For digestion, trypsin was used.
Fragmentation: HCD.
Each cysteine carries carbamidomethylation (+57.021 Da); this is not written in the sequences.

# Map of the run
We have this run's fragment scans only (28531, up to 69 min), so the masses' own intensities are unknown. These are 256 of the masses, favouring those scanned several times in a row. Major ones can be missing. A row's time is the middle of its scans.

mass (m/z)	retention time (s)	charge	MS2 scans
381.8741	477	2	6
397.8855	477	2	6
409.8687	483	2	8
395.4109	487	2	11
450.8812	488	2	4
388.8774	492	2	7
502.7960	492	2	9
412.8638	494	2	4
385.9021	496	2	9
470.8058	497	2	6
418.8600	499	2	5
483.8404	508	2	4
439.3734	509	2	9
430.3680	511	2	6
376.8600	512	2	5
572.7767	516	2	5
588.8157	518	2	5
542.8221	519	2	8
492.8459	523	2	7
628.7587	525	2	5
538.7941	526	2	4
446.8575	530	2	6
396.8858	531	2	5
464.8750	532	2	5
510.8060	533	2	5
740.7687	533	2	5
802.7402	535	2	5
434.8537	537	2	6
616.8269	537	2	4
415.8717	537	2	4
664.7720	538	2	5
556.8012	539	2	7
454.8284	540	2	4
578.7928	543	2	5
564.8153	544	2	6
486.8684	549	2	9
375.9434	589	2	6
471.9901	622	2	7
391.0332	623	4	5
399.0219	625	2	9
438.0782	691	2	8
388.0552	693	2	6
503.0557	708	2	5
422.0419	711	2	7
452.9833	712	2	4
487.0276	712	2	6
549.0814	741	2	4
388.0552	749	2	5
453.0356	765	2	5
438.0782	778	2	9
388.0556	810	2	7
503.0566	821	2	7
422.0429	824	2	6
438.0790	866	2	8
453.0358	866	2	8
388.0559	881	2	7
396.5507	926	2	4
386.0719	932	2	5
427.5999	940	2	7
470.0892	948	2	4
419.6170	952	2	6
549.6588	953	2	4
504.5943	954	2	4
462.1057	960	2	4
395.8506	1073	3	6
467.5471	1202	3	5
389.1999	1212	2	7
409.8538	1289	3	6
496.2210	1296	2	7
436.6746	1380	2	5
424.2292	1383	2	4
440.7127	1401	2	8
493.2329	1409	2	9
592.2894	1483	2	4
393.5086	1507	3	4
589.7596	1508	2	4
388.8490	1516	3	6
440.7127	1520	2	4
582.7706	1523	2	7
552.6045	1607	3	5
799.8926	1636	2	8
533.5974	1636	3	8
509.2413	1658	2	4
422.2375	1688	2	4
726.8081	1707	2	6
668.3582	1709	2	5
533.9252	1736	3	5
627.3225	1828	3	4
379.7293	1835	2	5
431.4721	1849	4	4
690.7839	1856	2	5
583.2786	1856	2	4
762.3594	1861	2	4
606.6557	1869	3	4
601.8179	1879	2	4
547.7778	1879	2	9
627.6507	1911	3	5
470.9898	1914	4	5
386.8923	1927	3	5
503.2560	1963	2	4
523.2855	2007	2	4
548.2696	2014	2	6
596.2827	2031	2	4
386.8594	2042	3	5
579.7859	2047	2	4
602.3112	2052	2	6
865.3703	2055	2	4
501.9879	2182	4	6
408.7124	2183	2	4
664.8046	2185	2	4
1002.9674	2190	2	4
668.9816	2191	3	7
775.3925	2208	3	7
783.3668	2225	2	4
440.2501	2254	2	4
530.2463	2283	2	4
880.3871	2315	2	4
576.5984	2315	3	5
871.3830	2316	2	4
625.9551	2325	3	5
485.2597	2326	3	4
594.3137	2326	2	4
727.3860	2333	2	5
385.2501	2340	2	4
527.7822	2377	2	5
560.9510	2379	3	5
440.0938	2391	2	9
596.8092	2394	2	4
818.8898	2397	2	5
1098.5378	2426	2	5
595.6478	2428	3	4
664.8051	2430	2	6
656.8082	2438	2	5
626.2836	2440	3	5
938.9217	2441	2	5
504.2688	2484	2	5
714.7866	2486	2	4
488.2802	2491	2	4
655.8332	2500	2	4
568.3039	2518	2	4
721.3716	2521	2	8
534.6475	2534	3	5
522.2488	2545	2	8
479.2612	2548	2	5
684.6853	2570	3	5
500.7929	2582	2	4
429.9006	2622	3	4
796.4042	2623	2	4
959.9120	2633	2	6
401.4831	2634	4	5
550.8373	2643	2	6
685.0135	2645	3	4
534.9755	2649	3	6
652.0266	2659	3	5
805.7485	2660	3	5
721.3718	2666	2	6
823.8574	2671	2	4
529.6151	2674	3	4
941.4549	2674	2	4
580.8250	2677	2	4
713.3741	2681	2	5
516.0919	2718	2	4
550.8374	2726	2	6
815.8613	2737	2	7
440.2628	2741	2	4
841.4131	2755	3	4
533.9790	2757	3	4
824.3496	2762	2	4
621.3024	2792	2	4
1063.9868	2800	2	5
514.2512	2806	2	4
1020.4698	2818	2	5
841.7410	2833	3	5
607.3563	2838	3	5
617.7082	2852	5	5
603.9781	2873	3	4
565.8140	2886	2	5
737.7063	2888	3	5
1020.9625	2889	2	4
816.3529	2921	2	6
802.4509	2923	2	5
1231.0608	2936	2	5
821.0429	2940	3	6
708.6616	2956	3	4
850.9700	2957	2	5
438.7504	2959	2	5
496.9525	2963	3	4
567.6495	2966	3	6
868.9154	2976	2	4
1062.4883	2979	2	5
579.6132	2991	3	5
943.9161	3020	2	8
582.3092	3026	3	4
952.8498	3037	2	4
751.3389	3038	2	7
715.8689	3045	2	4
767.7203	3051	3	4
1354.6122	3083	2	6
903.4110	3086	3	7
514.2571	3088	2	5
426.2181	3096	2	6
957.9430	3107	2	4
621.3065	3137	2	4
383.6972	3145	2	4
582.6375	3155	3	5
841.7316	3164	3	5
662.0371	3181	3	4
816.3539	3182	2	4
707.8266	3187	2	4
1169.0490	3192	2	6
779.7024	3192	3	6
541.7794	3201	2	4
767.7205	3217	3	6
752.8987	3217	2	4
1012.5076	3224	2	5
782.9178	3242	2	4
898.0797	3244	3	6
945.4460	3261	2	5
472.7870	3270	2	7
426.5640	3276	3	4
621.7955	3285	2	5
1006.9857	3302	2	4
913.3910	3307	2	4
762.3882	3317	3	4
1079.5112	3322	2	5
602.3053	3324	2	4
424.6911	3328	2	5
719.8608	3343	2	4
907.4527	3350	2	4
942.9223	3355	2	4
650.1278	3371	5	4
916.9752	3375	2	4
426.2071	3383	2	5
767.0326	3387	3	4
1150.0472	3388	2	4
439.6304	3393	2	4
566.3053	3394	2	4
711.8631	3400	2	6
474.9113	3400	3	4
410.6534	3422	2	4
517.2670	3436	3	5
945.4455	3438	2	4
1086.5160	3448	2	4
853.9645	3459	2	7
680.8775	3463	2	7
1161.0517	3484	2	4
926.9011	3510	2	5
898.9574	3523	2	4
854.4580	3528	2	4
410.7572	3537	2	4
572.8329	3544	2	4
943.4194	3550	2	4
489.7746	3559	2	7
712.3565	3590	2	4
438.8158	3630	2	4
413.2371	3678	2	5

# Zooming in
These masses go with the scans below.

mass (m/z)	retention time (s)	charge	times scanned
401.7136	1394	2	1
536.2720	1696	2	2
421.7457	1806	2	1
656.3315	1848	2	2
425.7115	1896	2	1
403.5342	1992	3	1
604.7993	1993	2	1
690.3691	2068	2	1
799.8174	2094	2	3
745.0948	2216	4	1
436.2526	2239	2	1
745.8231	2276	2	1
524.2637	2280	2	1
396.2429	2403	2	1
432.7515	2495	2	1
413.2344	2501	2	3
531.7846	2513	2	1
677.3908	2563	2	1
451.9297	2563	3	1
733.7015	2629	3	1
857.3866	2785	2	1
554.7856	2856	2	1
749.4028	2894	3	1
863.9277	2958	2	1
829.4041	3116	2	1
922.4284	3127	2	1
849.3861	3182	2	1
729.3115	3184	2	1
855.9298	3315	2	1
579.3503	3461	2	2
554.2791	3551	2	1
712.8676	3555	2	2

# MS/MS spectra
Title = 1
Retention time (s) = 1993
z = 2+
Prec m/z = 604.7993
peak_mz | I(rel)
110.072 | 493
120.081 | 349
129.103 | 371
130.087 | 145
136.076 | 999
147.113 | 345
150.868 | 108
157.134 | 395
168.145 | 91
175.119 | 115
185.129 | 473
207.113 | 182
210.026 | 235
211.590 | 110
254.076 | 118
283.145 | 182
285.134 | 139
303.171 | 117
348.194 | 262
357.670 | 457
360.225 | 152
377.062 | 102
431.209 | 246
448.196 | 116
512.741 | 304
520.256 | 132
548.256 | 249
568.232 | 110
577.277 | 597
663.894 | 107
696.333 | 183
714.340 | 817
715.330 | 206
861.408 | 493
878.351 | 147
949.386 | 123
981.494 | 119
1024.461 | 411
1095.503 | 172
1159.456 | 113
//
Peak labels:
mz,ion
147.113,y1 +K
360.225,y3 +NV
520.256,y4 +C
577.277,y5 +G
714.340,y6 +H
357.670,y6(2+)
861.408,y7 +F
431.209,y7(2+)
1024.461,y8 +Y
512.741,y8(2+)
1095.503,y9 +A
548.256,y9(2+)
185.129,b2 +IA
348.194,b3 +Y
129.103,y1-H2O
130.087,y1-NH3
157.134,a2
285.134,internal-FH
448.196,internal-YFH
110.072,immonium H
120.081,immonium F
136.076,immonium Y
Top hit: IAYFHGCNVK (0.99)

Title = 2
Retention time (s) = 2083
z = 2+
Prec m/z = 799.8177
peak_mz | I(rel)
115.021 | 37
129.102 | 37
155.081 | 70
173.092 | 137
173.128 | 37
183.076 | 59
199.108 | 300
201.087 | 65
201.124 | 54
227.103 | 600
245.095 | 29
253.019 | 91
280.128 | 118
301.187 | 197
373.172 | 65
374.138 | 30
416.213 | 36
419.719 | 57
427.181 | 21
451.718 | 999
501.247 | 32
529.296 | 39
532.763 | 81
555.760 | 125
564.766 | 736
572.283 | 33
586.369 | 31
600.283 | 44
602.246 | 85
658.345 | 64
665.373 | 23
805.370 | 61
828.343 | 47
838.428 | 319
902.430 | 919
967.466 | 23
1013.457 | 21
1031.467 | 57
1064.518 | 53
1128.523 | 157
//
Peak labels: nothing assigned
Top hit: no peptide assigned

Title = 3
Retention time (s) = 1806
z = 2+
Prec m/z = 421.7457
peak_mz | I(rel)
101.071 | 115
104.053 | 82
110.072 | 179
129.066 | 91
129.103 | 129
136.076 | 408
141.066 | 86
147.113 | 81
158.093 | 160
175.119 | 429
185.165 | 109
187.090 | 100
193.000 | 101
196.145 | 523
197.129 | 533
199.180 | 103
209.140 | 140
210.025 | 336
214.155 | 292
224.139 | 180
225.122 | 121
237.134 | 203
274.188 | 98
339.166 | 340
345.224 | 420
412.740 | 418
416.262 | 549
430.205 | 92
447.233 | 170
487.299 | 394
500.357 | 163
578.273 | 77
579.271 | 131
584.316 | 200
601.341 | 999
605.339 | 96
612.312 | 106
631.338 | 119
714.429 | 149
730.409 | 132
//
Peak labels:
mz,ion
175.119,y1 +R
274.188,y2 +V
345.224,y3 +A
416.262,y4 +A
487.299,y5 +A
601.341,y6 +N
714.429,y7 +L
158.093,y1-NH3
584.316,y6-NH3
224.139,b2-H2O
225.122,b2-NH3
339.166,b3-NH3
101.071,a1
214.155,a2
412.740,prec-H2O(2+)
Top hit: QLNAAAVR (0.75); or QINAAAVR (0.25)

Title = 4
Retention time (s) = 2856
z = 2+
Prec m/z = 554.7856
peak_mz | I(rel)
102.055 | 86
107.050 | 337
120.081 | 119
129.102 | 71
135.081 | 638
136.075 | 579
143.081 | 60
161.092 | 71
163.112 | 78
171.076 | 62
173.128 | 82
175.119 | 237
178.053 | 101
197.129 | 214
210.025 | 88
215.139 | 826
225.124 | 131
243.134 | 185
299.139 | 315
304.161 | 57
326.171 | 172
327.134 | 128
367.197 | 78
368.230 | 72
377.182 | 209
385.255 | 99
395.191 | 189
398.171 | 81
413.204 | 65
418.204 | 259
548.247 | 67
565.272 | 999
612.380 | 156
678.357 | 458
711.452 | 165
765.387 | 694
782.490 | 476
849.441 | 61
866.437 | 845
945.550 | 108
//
Peak labels:
mz,ion
175.119,y1 +R
304.161,y2 +E
418.204,y3 +N
565.272,y4 +F
678.357,y5 +L
765.387,y6 +S
866.437,y7 +T
243.134,b2 +EL
548.247,y4-NH3
225.124,b2-H2O
326.171,b3-H2O
413.204,b4-H2O
102.055,a1
215.139,a2
120.081,immonium F
Top hit: ELTSLFNER (0.99)

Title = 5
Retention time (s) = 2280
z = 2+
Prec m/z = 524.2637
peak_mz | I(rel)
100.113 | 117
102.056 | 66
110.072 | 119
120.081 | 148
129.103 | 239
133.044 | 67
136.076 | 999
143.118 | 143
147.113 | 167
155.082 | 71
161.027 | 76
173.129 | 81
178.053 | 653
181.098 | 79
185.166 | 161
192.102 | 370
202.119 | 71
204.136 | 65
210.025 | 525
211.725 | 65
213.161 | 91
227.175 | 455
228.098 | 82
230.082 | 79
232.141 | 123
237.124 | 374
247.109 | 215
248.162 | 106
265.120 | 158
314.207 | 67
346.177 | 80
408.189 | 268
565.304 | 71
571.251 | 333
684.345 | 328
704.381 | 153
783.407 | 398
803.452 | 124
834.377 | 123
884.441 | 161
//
Peak labels:
mz,ion
147.113,y1 +K
248.162,y2 +T
408.189,y3 +C
571.251,y4 +Y
684.345,y5 +L
783.407,y6 +V
884.441,y7 +T
265.120,b2 +YT
129.103,y1-H2O
247.109,b2-H2O
346.177,b3-H2O
237.124,a2
185.166,internal-VL-CO
213.161,internal-VL
314.207,internal-TVL
133.044,immonium C(cam)
136.076,immonium Y
Top hit: YTVLYCTK (0.99)

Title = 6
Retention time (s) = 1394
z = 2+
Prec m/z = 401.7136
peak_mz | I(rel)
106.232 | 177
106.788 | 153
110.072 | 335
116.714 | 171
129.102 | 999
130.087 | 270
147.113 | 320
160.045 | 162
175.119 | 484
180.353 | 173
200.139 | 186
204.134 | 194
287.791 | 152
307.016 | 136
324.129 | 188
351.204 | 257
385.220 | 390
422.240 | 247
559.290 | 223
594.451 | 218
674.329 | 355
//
Peak labels:
mz,ion
147.113,y1 +K
204.134,y2 +G
351.204,y3 +F
422.240,y4 +A
674.329,y6 +DH
129.102,y1-H2O
130.087,y1-NH3
324.129,internal-DHA
110.072,immonium H
Top hit: KDHAFGK (0.99)

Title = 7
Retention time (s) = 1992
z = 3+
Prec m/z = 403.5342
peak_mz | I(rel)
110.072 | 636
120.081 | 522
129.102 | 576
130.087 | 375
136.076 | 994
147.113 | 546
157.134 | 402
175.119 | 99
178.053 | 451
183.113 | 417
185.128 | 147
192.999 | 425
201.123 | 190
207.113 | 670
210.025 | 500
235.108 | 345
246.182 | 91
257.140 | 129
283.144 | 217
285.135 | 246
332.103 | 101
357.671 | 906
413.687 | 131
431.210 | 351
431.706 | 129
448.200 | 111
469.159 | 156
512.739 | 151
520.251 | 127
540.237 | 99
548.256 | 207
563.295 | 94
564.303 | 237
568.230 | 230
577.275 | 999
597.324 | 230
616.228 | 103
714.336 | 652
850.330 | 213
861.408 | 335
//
The same neutral mass as scan 1, in a different charge state and at about the same time. Shared peaks include scan 1's y4, y5, y6, y6(2+), y7, y7(2+), y8(2+) and y9(2+).
Peak labels:
mz,ion
147.113,y1 +K
246.182,y2 +V
520.251,y4 +CN
577.275,y5 +G
714.336,y6 +H
357.671,y6(2+)
861.408,y7 +F
431.210,y7(2+)
512.739,y8(2+) +Y
548.256,y9(2+) +A
185.128,b2 +IA
129.102,y1-H2O
130.087,y1-NH3
157.134,a2
207.113,internal-AY-CO
235.108,internal-AY
257.140,internal-FH-CO
285.135,internal-FH
332.103,internal-GCN
448.200,internal-YFH
469.159,internal-HGCN
110.072,immonium H
120.081,immonium F
136.076,immonium Y
Top hit: IAYFHGCNVK (0.99)

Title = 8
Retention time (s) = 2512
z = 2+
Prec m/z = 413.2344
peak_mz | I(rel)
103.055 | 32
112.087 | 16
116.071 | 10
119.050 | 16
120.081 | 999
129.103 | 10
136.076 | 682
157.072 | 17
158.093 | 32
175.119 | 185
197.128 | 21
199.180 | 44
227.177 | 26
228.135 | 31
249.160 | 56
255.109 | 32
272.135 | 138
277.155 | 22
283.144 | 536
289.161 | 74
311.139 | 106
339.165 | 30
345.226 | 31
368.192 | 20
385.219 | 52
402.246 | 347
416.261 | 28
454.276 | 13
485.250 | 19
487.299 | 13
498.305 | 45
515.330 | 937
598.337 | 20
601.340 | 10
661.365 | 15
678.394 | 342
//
Peak labels:
mz,ion
175.119,y1 +R
345.226,y3 +AV
416.261,y4 +A
487.299,y5 +A
601.340,y6 +N
339.165,b3 +(pyro)-QLN
158.093,y1-NH3
197.128,a2
112.087,immonium R-NH3
Top hit: (pyro)-QLNAAAVR (0.65); or (pyro)-QINAAAVR (0.25)

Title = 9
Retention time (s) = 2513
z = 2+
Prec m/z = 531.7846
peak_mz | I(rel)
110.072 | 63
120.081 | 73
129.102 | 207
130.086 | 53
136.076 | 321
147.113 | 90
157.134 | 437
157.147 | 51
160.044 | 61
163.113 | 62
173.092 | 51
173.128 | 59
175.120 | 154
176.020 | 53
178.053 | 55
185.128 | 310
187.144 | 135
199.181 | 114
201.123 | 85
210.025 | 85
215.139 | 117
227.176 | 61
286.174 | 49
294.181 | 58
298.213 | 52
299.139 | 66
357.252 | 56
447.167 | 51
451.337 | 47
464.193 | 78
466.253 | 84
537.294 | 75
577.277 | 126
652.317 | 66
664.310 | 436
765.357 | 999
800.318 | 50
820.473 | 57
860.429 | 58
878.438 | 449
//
Peak labels:
mz,ion
175.120,y1 +R
464.193,y3 +CE
577.277,y4 +L
664.310,y5 +S
765.357,y6 +T
878.438,y7 +I
185.128,b2 +AL
298.213,b3 +I
447.167,y3-NH3
860.429,y7-H2O
157.134,a2
173.128,internal-SL-CO
187.144,internal-IT-CO
199.181,internal-LI-CO
201.123,internal-SL
215.139,internal-IT
227.176,internal-LI
Top hit: ALITSLCER (0.99)

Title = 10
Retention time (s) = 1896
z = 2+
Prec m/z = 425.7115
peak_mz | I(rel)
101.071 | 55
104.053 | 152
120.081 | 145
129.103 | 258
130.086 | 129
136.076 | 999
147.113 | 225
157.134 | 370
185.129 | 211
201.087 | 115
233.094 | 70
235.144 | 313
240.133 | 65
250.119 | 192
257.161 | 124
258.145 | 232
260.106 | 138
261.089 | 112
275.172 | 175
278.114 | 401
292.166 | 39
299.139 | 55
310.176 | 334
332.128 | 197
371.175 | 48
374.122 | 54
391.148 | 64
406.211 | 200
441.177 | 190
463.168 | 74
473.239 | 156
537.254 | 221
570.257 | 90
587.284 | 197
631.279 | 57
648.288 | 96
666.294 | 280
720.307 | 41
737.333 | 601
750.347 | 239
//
Peak labels:
mz,ion
147.113,y1 +K
275.172,y2 +Q
406.211,y3 +M
537.254,y4 +M
666.294,y5 +E
737.333,y6 +A
185.129,b2 +IA
129.103,y1-H2O
130.086,y1-NH3
257.161,y2-H2O
258.145,y2-NH3
648.288,y5-H2O
720.307,y6-NH3
157.134,a2
332.128,internal-AEM
391.148,internal-MMQ
463.168,internal-AEMM
101.071,immonium Q
104.053,immonium M
Top hit: IAEMMQK (0.99)

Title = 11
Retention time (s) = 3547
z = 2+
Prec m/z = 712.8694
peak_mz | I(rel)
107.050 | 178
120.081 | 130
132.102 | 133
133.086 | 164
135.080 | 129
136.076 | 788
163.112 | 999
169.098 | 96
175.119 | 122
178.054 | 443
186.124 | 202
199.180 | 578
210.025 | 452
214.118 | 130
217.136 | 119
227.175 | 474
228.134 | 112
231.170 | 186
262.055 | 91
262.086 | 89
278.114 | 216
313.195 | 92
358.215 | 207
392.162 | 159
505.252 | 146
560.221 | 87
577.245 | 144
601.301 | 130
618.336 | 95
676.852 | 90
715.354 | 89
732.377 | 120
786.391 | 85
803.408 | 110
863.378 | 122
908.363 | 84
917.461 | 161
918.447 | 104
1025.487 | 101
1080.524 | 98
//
Peak labels:
mz,ion
132.102,y1 +I
231.170,y2 +V
227.175,b2 +LI
358.215,b3 +M
618.336,b5 +LM(ox)
732.377,b6 +N
803.408,b7 +A
917.461,b8 +N
1080.524,b9 +Y
715.354,b6-NH3
786.391,b7-NH3
199.180,a2
505.252,internal-IMLM(ox)
136.076,immonium Y
Top hit: LIMLM(ox)NANYNVI (0.98)

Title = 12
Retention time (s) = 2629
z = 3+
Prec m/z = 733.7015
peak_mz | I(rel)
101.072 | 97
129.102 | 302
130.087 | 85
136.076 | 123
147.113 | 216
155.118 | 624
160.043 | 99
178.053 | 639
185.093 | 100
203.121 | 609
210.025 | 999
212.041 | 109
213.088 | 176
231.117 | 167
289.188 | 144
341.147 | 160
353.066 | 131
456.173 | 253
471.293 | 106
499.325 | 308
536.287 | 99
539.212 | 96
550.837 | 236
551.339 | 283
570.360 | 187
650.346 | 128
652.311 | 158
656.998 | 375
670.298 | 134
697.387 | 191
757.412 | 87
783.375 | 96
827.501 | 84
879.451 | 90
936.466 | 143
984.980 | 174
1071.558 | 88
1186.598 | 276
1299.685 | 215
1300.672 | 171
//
Peak labels:
mz,ion
147.113,y1 +K
289.188,y3 +AA
499.325,y5 +PI
570.360,y6 +A
827.501,y8 +EK
536.287,y10(2+) +DE
1186.598,y11 +D
1299.685,y12 +I
650.346,y12(2+)
757.412,y14(2+) +TI
936.466,y17(2+) +DQD
656.998,y18(3+) +P
231.117,b2 +VM
129.102,y1-H2O
130.087,y1-NH3
203.121,a2
341.147,internal-PDQ
456.173,internal-PDQD
101.072,immonium Q
Top hit: VMPDQDTIIDDEEKAPIAAK (0.99)

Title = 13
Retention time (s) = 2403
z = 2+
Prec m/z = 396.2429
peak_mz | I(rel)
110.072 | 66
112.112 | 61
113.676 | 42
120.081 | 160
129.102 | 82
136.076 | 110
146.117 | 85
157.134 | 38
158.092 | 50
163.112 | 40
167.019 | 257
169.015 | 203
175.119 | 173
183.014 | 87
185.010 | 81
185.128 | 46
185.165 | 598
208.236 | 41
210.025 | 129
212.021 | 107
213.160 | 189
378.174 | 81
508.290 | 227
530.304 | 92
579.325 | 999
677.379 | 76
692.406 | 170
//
Peak labels:
mz,ion
175.119,y1 +R
508.290,y4 +LGY
579.325,y5 +A
692.406,y6 +L
213.160,b2 +VL
158.092,y1-NH3
378.174,y3-NH3
185.165,a2
157.134,internal-LA-CO
185.128,internal-LA
136.076,immonium Y
Top hit: VLALGYR (0.80)

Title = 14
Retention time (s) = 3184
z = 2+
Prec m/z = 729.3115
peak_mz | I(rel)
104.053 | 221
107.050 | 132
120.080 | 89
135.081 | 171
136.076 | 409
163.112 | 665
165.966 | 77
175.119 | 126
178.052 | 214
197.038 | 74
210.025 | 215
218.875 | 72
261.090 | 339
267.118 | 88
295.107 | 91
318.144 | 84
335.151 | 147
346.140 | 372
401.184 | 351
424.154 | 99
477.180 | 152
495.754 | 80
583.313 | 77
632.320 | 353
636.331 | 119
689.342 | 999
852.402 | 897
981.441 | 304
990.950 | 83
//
Peak labels:
mz,ion
175.119,y1 +R
335.151,y2 +C
632.320,y5 +PSI
689.342,y6 +G
852.402,y7 +Y
981.441,y8 +E
346.140,b3 +(pyro)-QAY
477.180,b4 +M
318.144,a3
261.090,internal-ME
424.154,internal-YME
104.053,immonium M
136.076,immonium Y
Top hit: (pyro)-QAYMEYGPSICR (0.99)

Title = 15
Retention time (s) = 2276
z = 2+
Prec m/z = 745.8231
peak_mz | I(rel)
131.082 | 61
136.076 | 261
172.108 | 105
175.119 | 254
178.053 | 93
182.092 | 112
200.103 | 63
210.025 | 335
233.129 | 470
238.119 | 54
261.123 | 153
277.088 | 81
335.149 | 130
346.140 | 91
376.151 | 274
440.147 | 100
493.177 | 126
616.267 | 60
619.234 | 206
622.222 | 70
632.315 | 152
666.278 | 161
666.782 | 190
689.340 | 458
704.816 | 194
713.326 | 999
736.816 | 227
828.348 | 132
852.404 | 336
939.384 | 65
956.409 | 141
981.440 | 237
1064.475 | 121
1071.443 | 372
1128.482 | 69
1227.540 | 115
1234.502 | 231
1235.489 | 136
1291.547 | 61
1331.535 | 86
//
Relative to scan 14, this peptide measures about 33.02 Da heavier. Recurring here: that scan's y1, y2, y5, y6, y7 and y8.
Peak labels:
mz,ion
175.119,y1 +R
335.149,y2 +C
632.315,y5 +PSI
689.340,y6 +G
852.404,y7 +Y
981.440,y8 +E
1128.482,y9 +M(ox)
1291.547,y10 +Y
200.103,b2 +QA
1064.475,y9-CH4SO
1227.540,y10-CH4SO
182.092,b2-H2O
346.140,b3-NH3
493.177,b4-NH3
622.222,b5-NH3
172.108,a2
736.816,prec-H2O(2+)
440.147,internal-YM(ox)E
136.076,immonium Y
Top hit: QAYM(ox)EYGPSICR (0.99)

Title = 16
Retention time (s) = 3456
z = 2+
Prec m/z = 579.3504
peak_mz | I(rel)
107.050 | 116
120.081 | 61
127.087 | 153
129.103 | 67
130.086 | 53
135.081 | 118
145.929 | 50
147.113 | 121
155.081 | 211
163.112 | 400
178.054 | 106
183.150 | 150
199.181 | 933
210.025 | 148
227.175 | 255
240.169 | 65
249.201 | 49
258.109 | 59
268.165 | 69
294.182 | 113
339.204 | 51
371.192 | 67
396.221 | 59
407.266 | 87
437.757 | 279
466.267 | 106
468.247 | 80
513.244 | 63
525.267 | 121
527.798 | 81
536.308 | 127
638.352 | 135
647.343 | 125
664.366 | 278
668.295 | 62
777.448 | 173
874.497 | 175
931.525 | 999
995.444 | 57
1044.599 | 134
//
Peak labels:
mz,ion
147.113,y1 +K
294.182,y2 +F
407.266,y3 +I
536.308,y4 +E
664.366,y5 +Q
777.448,y6 +I
874.497,y7 +P
437.757,y7(2+)
931.525,y8 +G
466.267,y8(2+)
227.175,b2 +LL
129.103,y1-H2O
130.086,y1-NH3
647.343,y5-NH3
199.181,a2
127.087,internal-GP-CO
155.081,internal-GP
258.109,internal-QE
268.165,internal-LGP
339.204,internal-PIQ
371.192,internal-IQE
396.221,internal-GPIQ
468.247,internal-PIQE
120.081,immonium F
Top hit: LLGPIQEIFK (0.99)

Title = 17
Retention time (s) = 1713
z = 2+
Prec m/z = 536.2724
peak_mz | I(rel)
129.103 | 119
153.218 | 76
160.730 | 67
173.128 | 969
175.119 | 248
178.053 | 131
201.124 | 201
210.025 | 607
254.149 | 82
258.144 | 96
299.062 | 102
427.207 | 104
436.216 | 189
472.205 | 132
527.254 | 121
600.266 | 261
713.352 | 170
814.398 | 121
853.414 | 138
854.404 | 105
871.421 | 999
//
Peak labels:
mz,ion
175.119,y1 +R
472.205,y3 +CH
600.266,y4 +Q
713.352,y5 +L
814.398,y6 +T
871.421,y7 +G
436.216,y7(2+)
201.124,b2 +SI
258.144,b3 +G
853.414,y7-H2O
854.404,y7-NH3
427.207,y7-H2O(2+)
173.128,a2
Top hit: SIGTLQCHR (0.99)

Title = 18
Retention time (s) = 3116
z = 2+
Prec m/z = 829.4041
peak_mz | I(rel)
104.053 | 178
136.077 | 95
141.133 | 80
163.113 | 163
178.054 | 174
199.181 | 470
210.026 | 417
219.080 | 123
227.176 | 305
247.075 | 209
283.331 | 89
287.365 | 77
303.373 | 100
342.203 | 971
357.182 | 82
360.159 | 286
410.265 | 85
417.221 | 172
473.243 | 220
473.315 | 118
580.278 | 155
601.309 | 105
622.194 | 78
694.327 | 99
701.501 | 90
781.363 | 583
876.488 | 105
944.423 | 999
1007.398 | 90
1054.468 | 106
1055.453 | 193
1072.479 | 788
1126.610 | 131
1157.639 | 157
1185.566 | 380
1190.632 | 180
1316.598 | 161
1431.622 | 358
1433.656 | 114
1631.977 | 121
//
Peak labels:
mz,ion
417.221,y4
694.327,y6 +NY
781.363,y7 +S
944.423,y8 +Y
1072.479,y9 +Q
1185.566,y10 +L
1316.598,y11 +M
1431.622,y12 +D
227.176,b2 +IL
342.203,b3 +D
473.243,b4 +M
1054.468,y9-H2O
1055.453,y9-NH3
199.181,a2
219.080,internal-DM-CO
247.075,internal-DM
360.159,internal-LDM
104.053,immonium M
136.077,immonium Y
Top hit: ILDMLQYSNYGANR (0.99)

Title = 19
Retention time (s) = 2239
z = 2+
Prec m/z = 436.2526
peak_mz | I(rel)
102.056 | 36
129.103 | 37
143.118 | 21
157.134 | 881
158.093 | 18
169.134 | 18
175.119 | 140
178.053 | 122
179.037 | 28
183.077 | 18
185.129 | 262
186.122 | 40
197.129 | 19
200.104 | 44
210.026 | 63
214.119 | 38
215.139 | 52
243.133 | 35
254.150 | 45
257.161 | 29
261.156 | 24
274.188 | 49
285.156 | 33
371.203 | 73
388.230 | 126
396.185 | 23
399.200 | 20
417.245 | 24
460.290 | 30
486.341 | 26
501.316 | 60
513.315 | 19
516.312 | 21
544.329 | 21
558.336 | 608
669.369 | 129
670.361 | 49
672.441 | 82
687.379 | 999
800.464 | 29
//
Peak labels:
mz,ion
175.119,y1 +R
274.188,y2 +V
388.230,y3 +N
501.316,y4 +I
558.336,y5 +G
687.379,y6 +E
800.464,y7 +L
185.129,b2 +AL
158.093,y1-NH3
257.161,y2-NH3
371.203,y3-NH3
669.369,y6-H2O
157.134,a2
186.122,internal-NV-CO
214.119,internal-NV
215.139,internal-LE-CO
243.133,internal-LE
285.156,internal-GIN
102.056,immonium E
Top hit: ALEGINVR (0.99)

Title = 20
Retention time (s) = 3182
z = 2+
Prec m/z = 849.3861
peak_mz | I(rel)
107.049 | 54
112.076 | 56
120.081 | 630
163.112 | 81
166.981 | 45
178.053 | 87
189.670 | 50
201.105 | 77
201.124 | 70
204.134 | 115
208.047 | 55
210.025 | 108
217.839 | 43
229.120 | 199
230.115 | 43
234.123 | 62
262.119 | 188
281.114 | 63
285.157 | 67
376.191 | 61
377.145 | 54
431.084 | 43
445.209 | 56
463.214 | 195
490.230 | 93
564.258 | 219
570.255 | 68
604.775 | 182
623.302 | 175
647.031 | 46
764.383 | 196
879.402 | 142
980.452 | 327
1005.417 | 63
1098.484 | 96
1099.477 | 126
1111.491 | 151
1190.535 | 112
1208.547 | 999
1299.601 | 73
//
Peak labels:
mz,ion
204.134,y2 +GK
463.214,y5 +GSD
564.258,y6 +T
764.383,y8 +SL
879.402,y9 +D
980.452,y10 +T
1111.491,y11 +M
1208.547,y12 +P
604.775,y12(2+)
229.120,b2 +LD
376.191,b3 +F
490.230,b4 +N
445.209,y5-H2O
1190.535,y12-H2O
570.255,b5-NH3
201.124,a2
234.123,internal-FN-CO
262.119,internal-FN
377.145,internal-DFN
120.081,immonium F
Top hit: LDFNPMTDSLTGSDGK (0.99)

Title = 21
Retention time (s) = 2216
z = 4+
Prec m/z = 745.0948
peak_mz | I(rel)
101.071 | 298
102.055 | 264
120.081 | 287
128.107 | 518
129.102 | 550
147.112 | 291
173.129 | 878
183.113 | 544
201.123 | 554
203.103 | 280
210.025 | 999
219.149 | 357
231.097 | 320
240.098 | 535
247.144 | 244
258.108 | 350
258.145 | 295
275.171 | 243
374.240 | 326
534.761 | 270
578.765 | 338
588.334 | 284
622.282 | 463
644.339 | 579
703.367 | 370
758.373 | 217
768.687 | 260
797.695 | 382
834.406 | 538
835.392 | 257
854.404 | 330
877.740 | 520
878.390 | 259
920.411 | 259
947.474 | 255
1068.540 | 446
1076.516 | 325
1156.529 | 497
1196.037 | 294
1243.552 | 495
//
Peak labels:
mz,ion
147.112,y1 +K
275.171,y2 +Q
374.240,y3 +V
588.334,y5 +VD
703.367,y6 +D
834.406,y7 +M
947.474,y8 +L
1076.516,y9 +E
854.404,y15(2+)
768.687,y21(3+)
1196.037,y22(2+) +S
797.695,y22(3+)
201.123,b2 +VT
129.102,y1-H2O
258.145,y2-NH3
183.113,b2-H2O
878.390,b17-NH3(2+)
173.129,a2
203.103,internal-TE-CO
231.097,internal-TE
240.098,internal-EQ-H2O
258.108,internal-EQ
101.071,immonium Q
102.055,immonium E
Top hit: VTEQESSSGEHVTGTDKEELMDVDVQK (0.90)

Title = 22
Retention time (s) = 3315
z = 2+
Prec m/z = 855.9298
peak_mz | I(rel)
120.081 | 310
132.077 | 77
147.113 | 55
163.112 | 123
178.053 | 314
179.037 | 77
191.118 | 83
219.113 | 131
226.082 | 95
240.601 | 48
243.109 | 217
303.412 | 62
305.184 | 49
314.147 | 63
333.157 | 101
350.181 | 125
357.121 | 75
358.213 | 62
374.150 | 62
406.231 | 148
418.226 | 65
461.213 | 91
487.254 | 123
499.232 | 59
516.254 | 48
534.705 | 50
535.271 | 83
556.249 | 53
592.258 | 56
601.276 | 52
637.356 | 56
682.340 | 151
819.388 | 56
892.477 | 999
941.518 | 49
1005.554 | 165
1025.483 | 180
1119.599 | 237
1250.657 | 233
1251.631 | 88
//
Peak labels:
mz,ion
147.113,y1 +K
305.184,y3 +SA
406.231,y4 +T
535.271,y5 +E
682.340,y6 +F
892.477,y8 +PL
1005.554,y9 +I
1119.599,y10 +N
1250.657,y11 +M
219.113,b2 +FA
333.157,b3 +N
461.213,b4 +Q
592.258,b5 +M
819.388,b7 +NI
191.118,a2
243.109,internal-NQ
314.147,internal-ANQ
358.213,internal-PLF
374.150,internal-NQM
487.254,internal-PLFE
120.081,immonium F
Top hit: FANQMNIPLFETSAK (0.99)

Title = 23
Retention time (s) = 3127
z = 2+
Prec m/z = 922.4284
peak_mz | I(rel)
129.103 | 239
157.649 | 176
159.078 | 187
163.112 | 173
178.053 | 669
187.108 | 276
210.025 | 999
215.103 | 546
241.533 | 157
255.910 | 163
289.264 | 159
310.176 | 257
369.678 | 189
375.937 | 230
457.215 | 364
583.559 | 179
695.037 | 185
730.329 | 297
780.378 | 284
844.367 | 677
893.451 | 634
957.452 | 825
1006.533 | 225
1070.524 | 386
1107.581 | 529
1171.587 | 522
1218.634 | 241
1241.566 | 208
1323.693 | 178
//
Peak labels:
mz,ion
310.176,y2 +YK
457.215,y3 +M(ox)
730.329,y5 +CL
844.367,y6 +N
957.452,y7 +L
1070.524,y8 +L
1171.587,y9 +T
215.103,b2 +VD
129.103,y1-H2O
893.451,y7-CH4SO
1107.581,y9-CH4SO
187.108,a2
Top hit: VDADGSQTLLNCLM(ox)YK (0.99)

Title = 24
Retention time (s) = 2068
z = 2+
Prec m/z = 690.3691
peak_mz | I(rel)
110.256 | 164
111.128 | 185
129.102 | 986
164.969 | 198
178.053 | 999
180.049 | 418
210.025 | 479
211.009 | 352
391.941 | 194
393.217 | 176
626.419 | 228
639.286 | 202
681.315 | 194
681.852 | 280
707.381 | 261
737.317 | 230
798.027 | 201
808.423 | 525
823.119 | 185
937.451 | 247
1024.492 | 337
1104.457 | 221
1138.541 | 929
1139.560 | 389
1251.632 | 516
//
Peak labels:
mz,ion
707.381,y7
808.423,y8 +T
937.451,y9 +E
1024.492,y10 +S
1138.541,y11 +N
1251.632,y12 +L
681.852,prec-NH3(2+)
Top hit: KLNSETFGVASAR (0.90)

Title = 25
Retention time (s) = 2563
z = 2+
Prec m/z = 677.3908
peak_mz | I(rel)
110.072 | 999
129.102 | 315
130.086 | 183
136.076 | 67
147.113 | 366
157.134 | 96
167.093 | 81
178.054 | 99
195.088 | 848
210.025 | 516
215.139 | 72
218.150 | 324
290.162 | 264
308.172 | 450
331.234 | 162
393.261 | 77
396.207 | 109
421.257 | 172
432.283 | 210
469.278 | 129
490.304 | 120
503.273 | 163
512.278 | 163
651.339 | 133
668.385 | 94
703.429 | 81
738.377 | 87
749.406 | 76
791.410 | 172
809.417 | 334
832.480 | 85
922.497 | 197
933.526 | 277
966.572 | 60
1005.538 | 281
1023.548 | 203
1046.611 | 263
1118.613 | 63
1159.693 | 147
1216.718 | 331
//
Peak labels:
mz,ion
147.113,y1 +K
218.150,y2 +A
331.234,y3 +L
432.283,y4 +T
703.429,y7 +SAL
832.480,y8 +E
933.526,y9 +T
1046.611,y10 +L
1159.693,y11 +I
1216.718,y12 +G
195.088,b2 +HG
308.172,b3 +I
421.257,b4 +L
738.377,b7 +TES
809.417,b8 +A
922.497,b9 +L
1023.548,b10 +T
512.278,b10(2+)
129.102,y1-H2O
130.086,y1-NH3
290.162,b3-H2O
791.410,b8-H2O
396.207,b8-H2O(2+)
1005.538,b10-H2O
503.273,b10-H2O(2+)
1118.613,b11-H2O
167.093,a2
393.261,a4
668.385,prec-H2O(2+)
215.139,internal-LT
110.072,immonium H
Top hit: HGILTESALTLAK (0.99)

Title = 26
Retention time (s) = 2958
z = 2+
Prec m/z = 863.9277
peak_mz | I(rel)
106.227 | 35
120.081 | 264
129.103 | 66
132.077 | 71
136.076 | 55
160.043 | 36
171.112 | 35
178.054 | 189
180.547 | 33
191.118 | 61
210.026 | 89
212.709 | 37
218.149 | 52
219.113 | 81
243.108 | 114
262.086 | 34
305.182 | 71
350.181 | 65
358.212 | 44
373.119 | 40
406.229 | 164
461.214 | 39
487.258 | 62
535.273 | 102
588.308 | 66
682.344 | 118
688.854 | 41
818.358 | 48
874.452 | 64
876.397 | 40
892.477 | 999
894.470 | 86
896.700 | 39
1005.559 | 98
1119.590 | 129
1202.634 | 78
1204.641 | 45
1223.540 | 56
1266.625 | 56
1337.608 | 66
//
Compared with scan 22, the neutral mass is about 16.00 Da heavier. Recurring here: that scan's b4, y3, y4, y5, y6, y8, y9 and y10. Moved by the same mass: that scan's y11 to 1266.625.
Peak labels:
mz,ion
218.149,y2 +AK
305.182,y3 +S
406.229,y4 +T
535.273,y5 +E
682.344,y6 +F
892.477,y8 +PL
1005.559,y9 +I
1119.590,y10 +N
1266.625,y11 +M(ox)
219.113,b2 +FA
461.214,b4 +NQ
129.103,y1-H2O
1202.634,y11-CH4SO
688.854,y12-H2O(2+)
818.358,b7-NH3
191.118,a2
243.108,internal-NQ
262.086,internal-M(ox)N
358.212,internal-PLF
487.258,internal-PLFE
120.081,immonium F
Top hit: FANQM(ox)NIPLFETSAK (0.99)

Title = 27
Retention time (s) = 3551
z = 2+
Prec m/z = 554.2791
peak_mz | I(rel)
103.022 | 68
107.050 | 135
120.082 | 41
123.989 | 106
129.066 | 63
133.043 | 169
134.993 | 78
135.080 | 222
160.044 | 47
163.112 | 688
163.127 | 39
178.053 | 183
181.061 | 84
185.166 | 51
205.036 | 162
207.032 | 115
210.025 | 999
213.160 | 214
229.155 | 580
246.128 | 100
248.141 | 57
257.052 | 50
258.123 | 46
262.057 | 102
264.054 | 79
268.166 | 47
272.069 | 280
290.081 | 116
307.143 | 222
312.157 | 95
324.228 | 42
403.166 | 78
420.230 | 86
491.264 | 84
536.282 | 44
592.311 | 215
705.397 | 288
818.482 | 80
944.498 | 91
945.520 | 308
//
Peak labels:
mz,ion
307.143,y2 +CK
420.230,y3 +L
491.264,y4 +A
592.311,y5 +T
705.397,y6 +L
818.482,y7 +I
290.081,b2 +(ac)-SC
403.166,b3 +I
272.069,b2-H2O
133.043,immonium C(cam)
Top hit: (ac)-SCILTALCK (0.99)

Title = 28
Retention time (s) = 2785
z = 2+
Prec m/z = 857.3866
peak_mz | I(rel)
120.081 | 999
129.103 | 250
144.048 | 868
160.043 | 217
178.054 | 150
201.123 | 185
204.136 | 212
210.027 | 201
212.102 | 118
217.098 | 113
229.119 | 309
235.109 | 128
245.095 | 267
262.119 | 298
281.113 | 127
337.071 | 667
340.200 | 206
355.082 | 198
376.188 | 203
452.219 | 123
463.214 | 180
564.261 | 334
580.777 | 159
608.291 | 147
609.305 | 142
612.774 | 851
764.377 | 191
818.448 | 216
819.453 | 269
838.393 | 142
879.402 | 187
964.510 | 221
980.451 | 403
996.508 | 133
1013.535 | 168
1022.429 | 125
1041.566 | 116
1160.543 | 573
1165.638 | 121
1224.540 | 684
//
Relative to scan 20, this peptide measures about 16.00 Da heavier. Recurring here: that scan's b2, b3, y2, y5, y6, y8, y9 and y10. Moved by the same mass, divided by the ion's charge: scan 20's y12 to 1224.540, y12(2+) to 612.774.
Peak labels:
mz,ion
204.136,y2 +GK
463.214,y5 +GSD
564.261,y6 +T
764.377,y8 +SL
879.402,y9 +D
980.451,y10 +T
1224.540,y12 +PM(ox)
612.774,y12(2+)
229.119,b2 +LD
376.188,b3 +F
129.103,y1-H2O
1160.543,y12-CH4SO
580.777,y12-CH4SO(2+)
201.123,a2
212.102,internal-NP
217.098,internal-PM(ox)-CO
245.095,internal-PM(ox)
262.119,internal-FN
120.081,immonium F
Top hit: LDFNPM(ox)TDSLTGSDGK (0.99)

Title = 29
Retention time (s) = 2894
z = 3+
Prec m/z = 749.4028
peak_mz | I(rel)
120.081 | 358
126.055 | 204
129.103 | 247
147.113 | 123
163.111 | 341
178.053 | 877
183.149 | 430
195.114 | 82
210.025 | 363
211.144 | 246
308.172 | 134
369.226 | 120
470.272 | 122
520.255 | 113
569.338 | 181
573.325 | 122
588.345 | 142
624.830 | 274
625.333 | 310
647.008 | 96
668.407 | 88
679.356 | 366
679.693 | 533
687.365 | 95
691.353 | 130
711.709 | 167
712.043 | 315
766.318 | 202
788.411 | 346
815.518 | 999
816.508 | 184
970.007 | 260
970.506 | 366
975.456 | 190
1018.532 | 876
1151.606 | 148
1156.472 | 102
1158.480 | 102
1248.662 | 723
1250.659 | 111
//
Peak labels:
mz,ion
369.226,y3 +PPR
470.272,y4 +T
569.338,y5 +V
668.407,y6 +V
1151.606,y10
1248.662,y11 +P
624.830,y11(2+)
970.007,y17(2+)
647.008,y17(3+)
1018.532,y18(2+) +P
679.356,y18(3+)
711.709,y19(3+) +P
211.144,b2 +LP
183.149,a2
691.353,internal-PGFNFK
120.081,immonium F
625.333,y11(2+)+i
679.693,y18(3+)+i
712.043,y19(3+)+i
970.506,y17(2+)+i
Top hit: LPPPGFNFKPPEEQVVTPPR (0.90)
Likely interfering peptide: HGLPDMDFDQLCQNPTVEK (3+, m/z 748.67): y1 147.113, b3 308.172, b5 520.255, y5 573.325, y6 687.365, b7 766.318, y8 975.456, b10 1156.472

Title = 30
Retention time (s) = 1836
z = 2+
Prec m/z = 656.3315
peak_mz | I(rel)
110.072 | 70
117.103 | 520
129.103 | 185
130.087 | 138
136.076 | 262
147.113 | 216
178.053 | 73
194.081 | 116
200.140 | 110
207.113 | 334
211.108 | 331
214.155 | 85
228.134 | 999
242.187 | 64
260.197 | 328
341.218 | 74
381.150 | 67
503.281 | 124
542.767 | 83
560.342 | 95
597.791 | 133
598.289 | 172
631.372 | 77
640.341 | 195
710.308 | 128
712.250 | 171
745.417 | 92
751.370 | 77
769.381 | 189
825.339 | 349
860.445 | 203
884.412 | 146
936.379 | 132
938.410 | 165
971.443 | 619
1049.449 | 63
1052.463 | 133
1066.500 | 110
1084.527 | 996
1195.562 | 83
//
Peak labels:
mz,ion
147.113,y1 +K
260.197,y2 +L
503.281,y4 +QD
640.341,y5 +H
769.381,y6 +E
884.412,y7 +D
971.443,y8 +S
1084.527,y9 +L
542.767,y9(2+)
228.134,b2 +VQ
341.218,b3 +L
1052.463,b9
129.103,y1-H2O
130.087,y1-NH3
242.187,y2-H2O
751.370,y6-H2O
1195.562,y10-NH3
597.791,y10-H2O(2+)
598.289,y10-NH3(2+)
211.108,b2-NH3
200.140,a2
381.150,internal-HQD
110.072,immonium H
Top hit: VQLSDEHQDLK (0.99)

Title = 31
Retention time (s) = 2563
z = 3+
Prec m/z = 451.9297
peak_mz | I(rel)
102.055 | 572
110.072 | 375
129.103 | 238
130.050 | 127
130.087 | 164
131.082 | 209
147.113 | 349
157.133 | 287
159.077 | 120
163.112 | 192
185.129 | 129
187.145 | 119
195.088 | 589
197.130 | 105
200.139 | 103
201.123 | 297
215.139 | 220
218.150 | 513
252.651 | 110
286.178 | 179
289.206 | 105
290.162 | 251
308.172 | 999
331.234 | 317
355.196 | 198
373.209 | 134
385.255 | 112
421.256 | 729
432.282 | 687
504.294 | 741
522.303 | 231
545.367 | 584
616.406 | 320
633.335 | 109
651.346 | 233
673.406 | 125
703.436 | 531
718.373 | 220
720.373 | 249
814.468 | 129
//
The same neutral mass as scan 25, at another charge and at about the same time. Recurring here: scan 25's b2, b3, b4, y1, y2, y3, y4 and y7.
Peak labels:
mz,ion
147.113,y1 +K
218.150,y2 +A
331.234,y3 +L
432.282,y4 +T
545.367,y5 +L
616.406,y6 +A
703.436,y7 +S
195.088,b2 +HG
308.172,b3 +I
421.256,b4 +L
522.303,b5 +T
651.346,b6 +E
129.103,y1-H2O
130.087,y1-NH3
200.139,y2-H2O
201.123,y2-NH3
814.468,y8-H2O
290.162,b3-H2O
504.294,b5-H2O
252.651,b5-H2O(2+)
633.335,b6-H2O
720.373,b7-H2O
131.082,internal-SA-CO
157.133,internal-AL-CO
159.077,internal-SA
185.129,internal-AL
187.145,internal-LT-CO
197.130,internal-LT-H2O
215.139,internal-LT
286.178,internal-ALT
373.209,internal-SALT
102.055,immonium E
110.072,immonium H
Top hit: HGILTESALTLAK (0.99)

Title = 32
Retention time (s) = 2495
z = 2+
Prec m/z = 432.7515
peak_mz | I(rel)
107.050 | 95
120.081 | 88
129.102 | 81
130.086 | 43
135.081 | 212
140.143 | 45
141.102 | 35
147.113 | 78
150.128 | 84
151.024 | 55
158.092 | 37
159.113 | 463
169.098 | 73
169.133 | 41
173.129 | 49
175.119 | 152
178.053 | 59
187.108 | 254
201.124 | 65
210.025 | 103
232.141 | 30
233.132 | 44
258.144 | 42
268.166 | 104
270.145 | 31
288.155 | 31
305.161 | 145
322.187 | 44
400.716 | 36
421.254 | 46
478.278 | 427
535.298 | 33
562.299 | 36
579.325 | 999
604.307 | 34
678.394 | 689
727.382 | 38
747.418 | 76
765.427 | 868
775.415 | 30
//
Peak labels:
mz,ion
175.119,y1 +R
322.187,y2 +F
421.254,y3 +V
478.278,y4 +G
579.325,y5 +T
678.394,y6 +V
765.427,y7 +S
187.108,b2 +VS
158.092,y1-NH3
305.161,y2-NH3
562.299,y5-NH3
747.418,y7-H2O
169.098,b2-H2O
268.166,b3-H2O
159.113,a2
173.129,internal-VT-CO
201.124,internal-VT
258.144,internal-VTG
270.145,internal-SVT-H2O
288.155,internal-SVT
120.081,immonium F
Top hit: VSVTGVFR (0.99)

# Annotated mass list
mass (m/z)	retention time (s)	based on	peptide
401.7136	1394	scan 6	KDHAFGK
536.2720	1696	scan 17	SIGTLQCHR
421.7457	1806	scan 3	QLNAAAVR (I or L uncertain)
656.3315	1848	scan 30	VQLSDEHQDLK
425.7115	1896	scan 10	IAEMMQK
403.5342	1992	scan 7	IAYFHGCNVK
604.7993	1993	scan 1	IAYFHGCNVK
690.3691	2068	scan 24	KLNSETFGVASAR
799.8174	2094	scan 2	no label
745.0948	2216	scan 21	VTEQESSSGEHVTGTDKEELMDVDVQK
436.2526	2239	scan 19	ALEGINVR
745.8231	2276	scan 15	QAYM(ox)EYGPSICR
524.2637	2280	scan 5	YTVLYCTK
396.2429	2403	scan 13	VLALGYR (uncertain)
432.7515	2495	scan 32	VSVTGVFR
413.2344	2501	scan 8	(pyro)-QLNAAAVR (I or L uncertain)
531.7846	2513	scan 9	ALITSLCER
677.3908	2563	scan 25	HGILTESALTLAK
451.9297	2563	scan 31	HGILTESALTLAK
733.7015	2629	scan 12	VMPDQDTIIDDEEKAPIAAK
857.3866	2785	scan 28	LDFNPM(ox)TDSLTGSDGK
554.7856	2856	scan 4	ELTSLFNER
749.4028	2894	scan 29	LPPPGFNFKPPEEQVVTPPR
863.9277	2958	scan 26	FANQM(ox)NIPLFETSAK
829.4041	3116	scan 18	ILDMLQYSNYGANR
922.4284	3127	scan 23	VDADGSQTLLNCLM(ox)YK
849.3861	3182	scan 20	LDFNPMTDSLTGSDGK
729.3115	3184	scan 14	(pyro)-QAYMEYGPSICR
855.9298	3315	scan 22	FANQMNIPLFETSAK
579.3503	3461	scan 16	LLGPIQEIFK
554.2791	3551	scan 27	(ac)-SCILTALCK
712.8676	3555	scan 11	LIMLM(ox)NANYNVI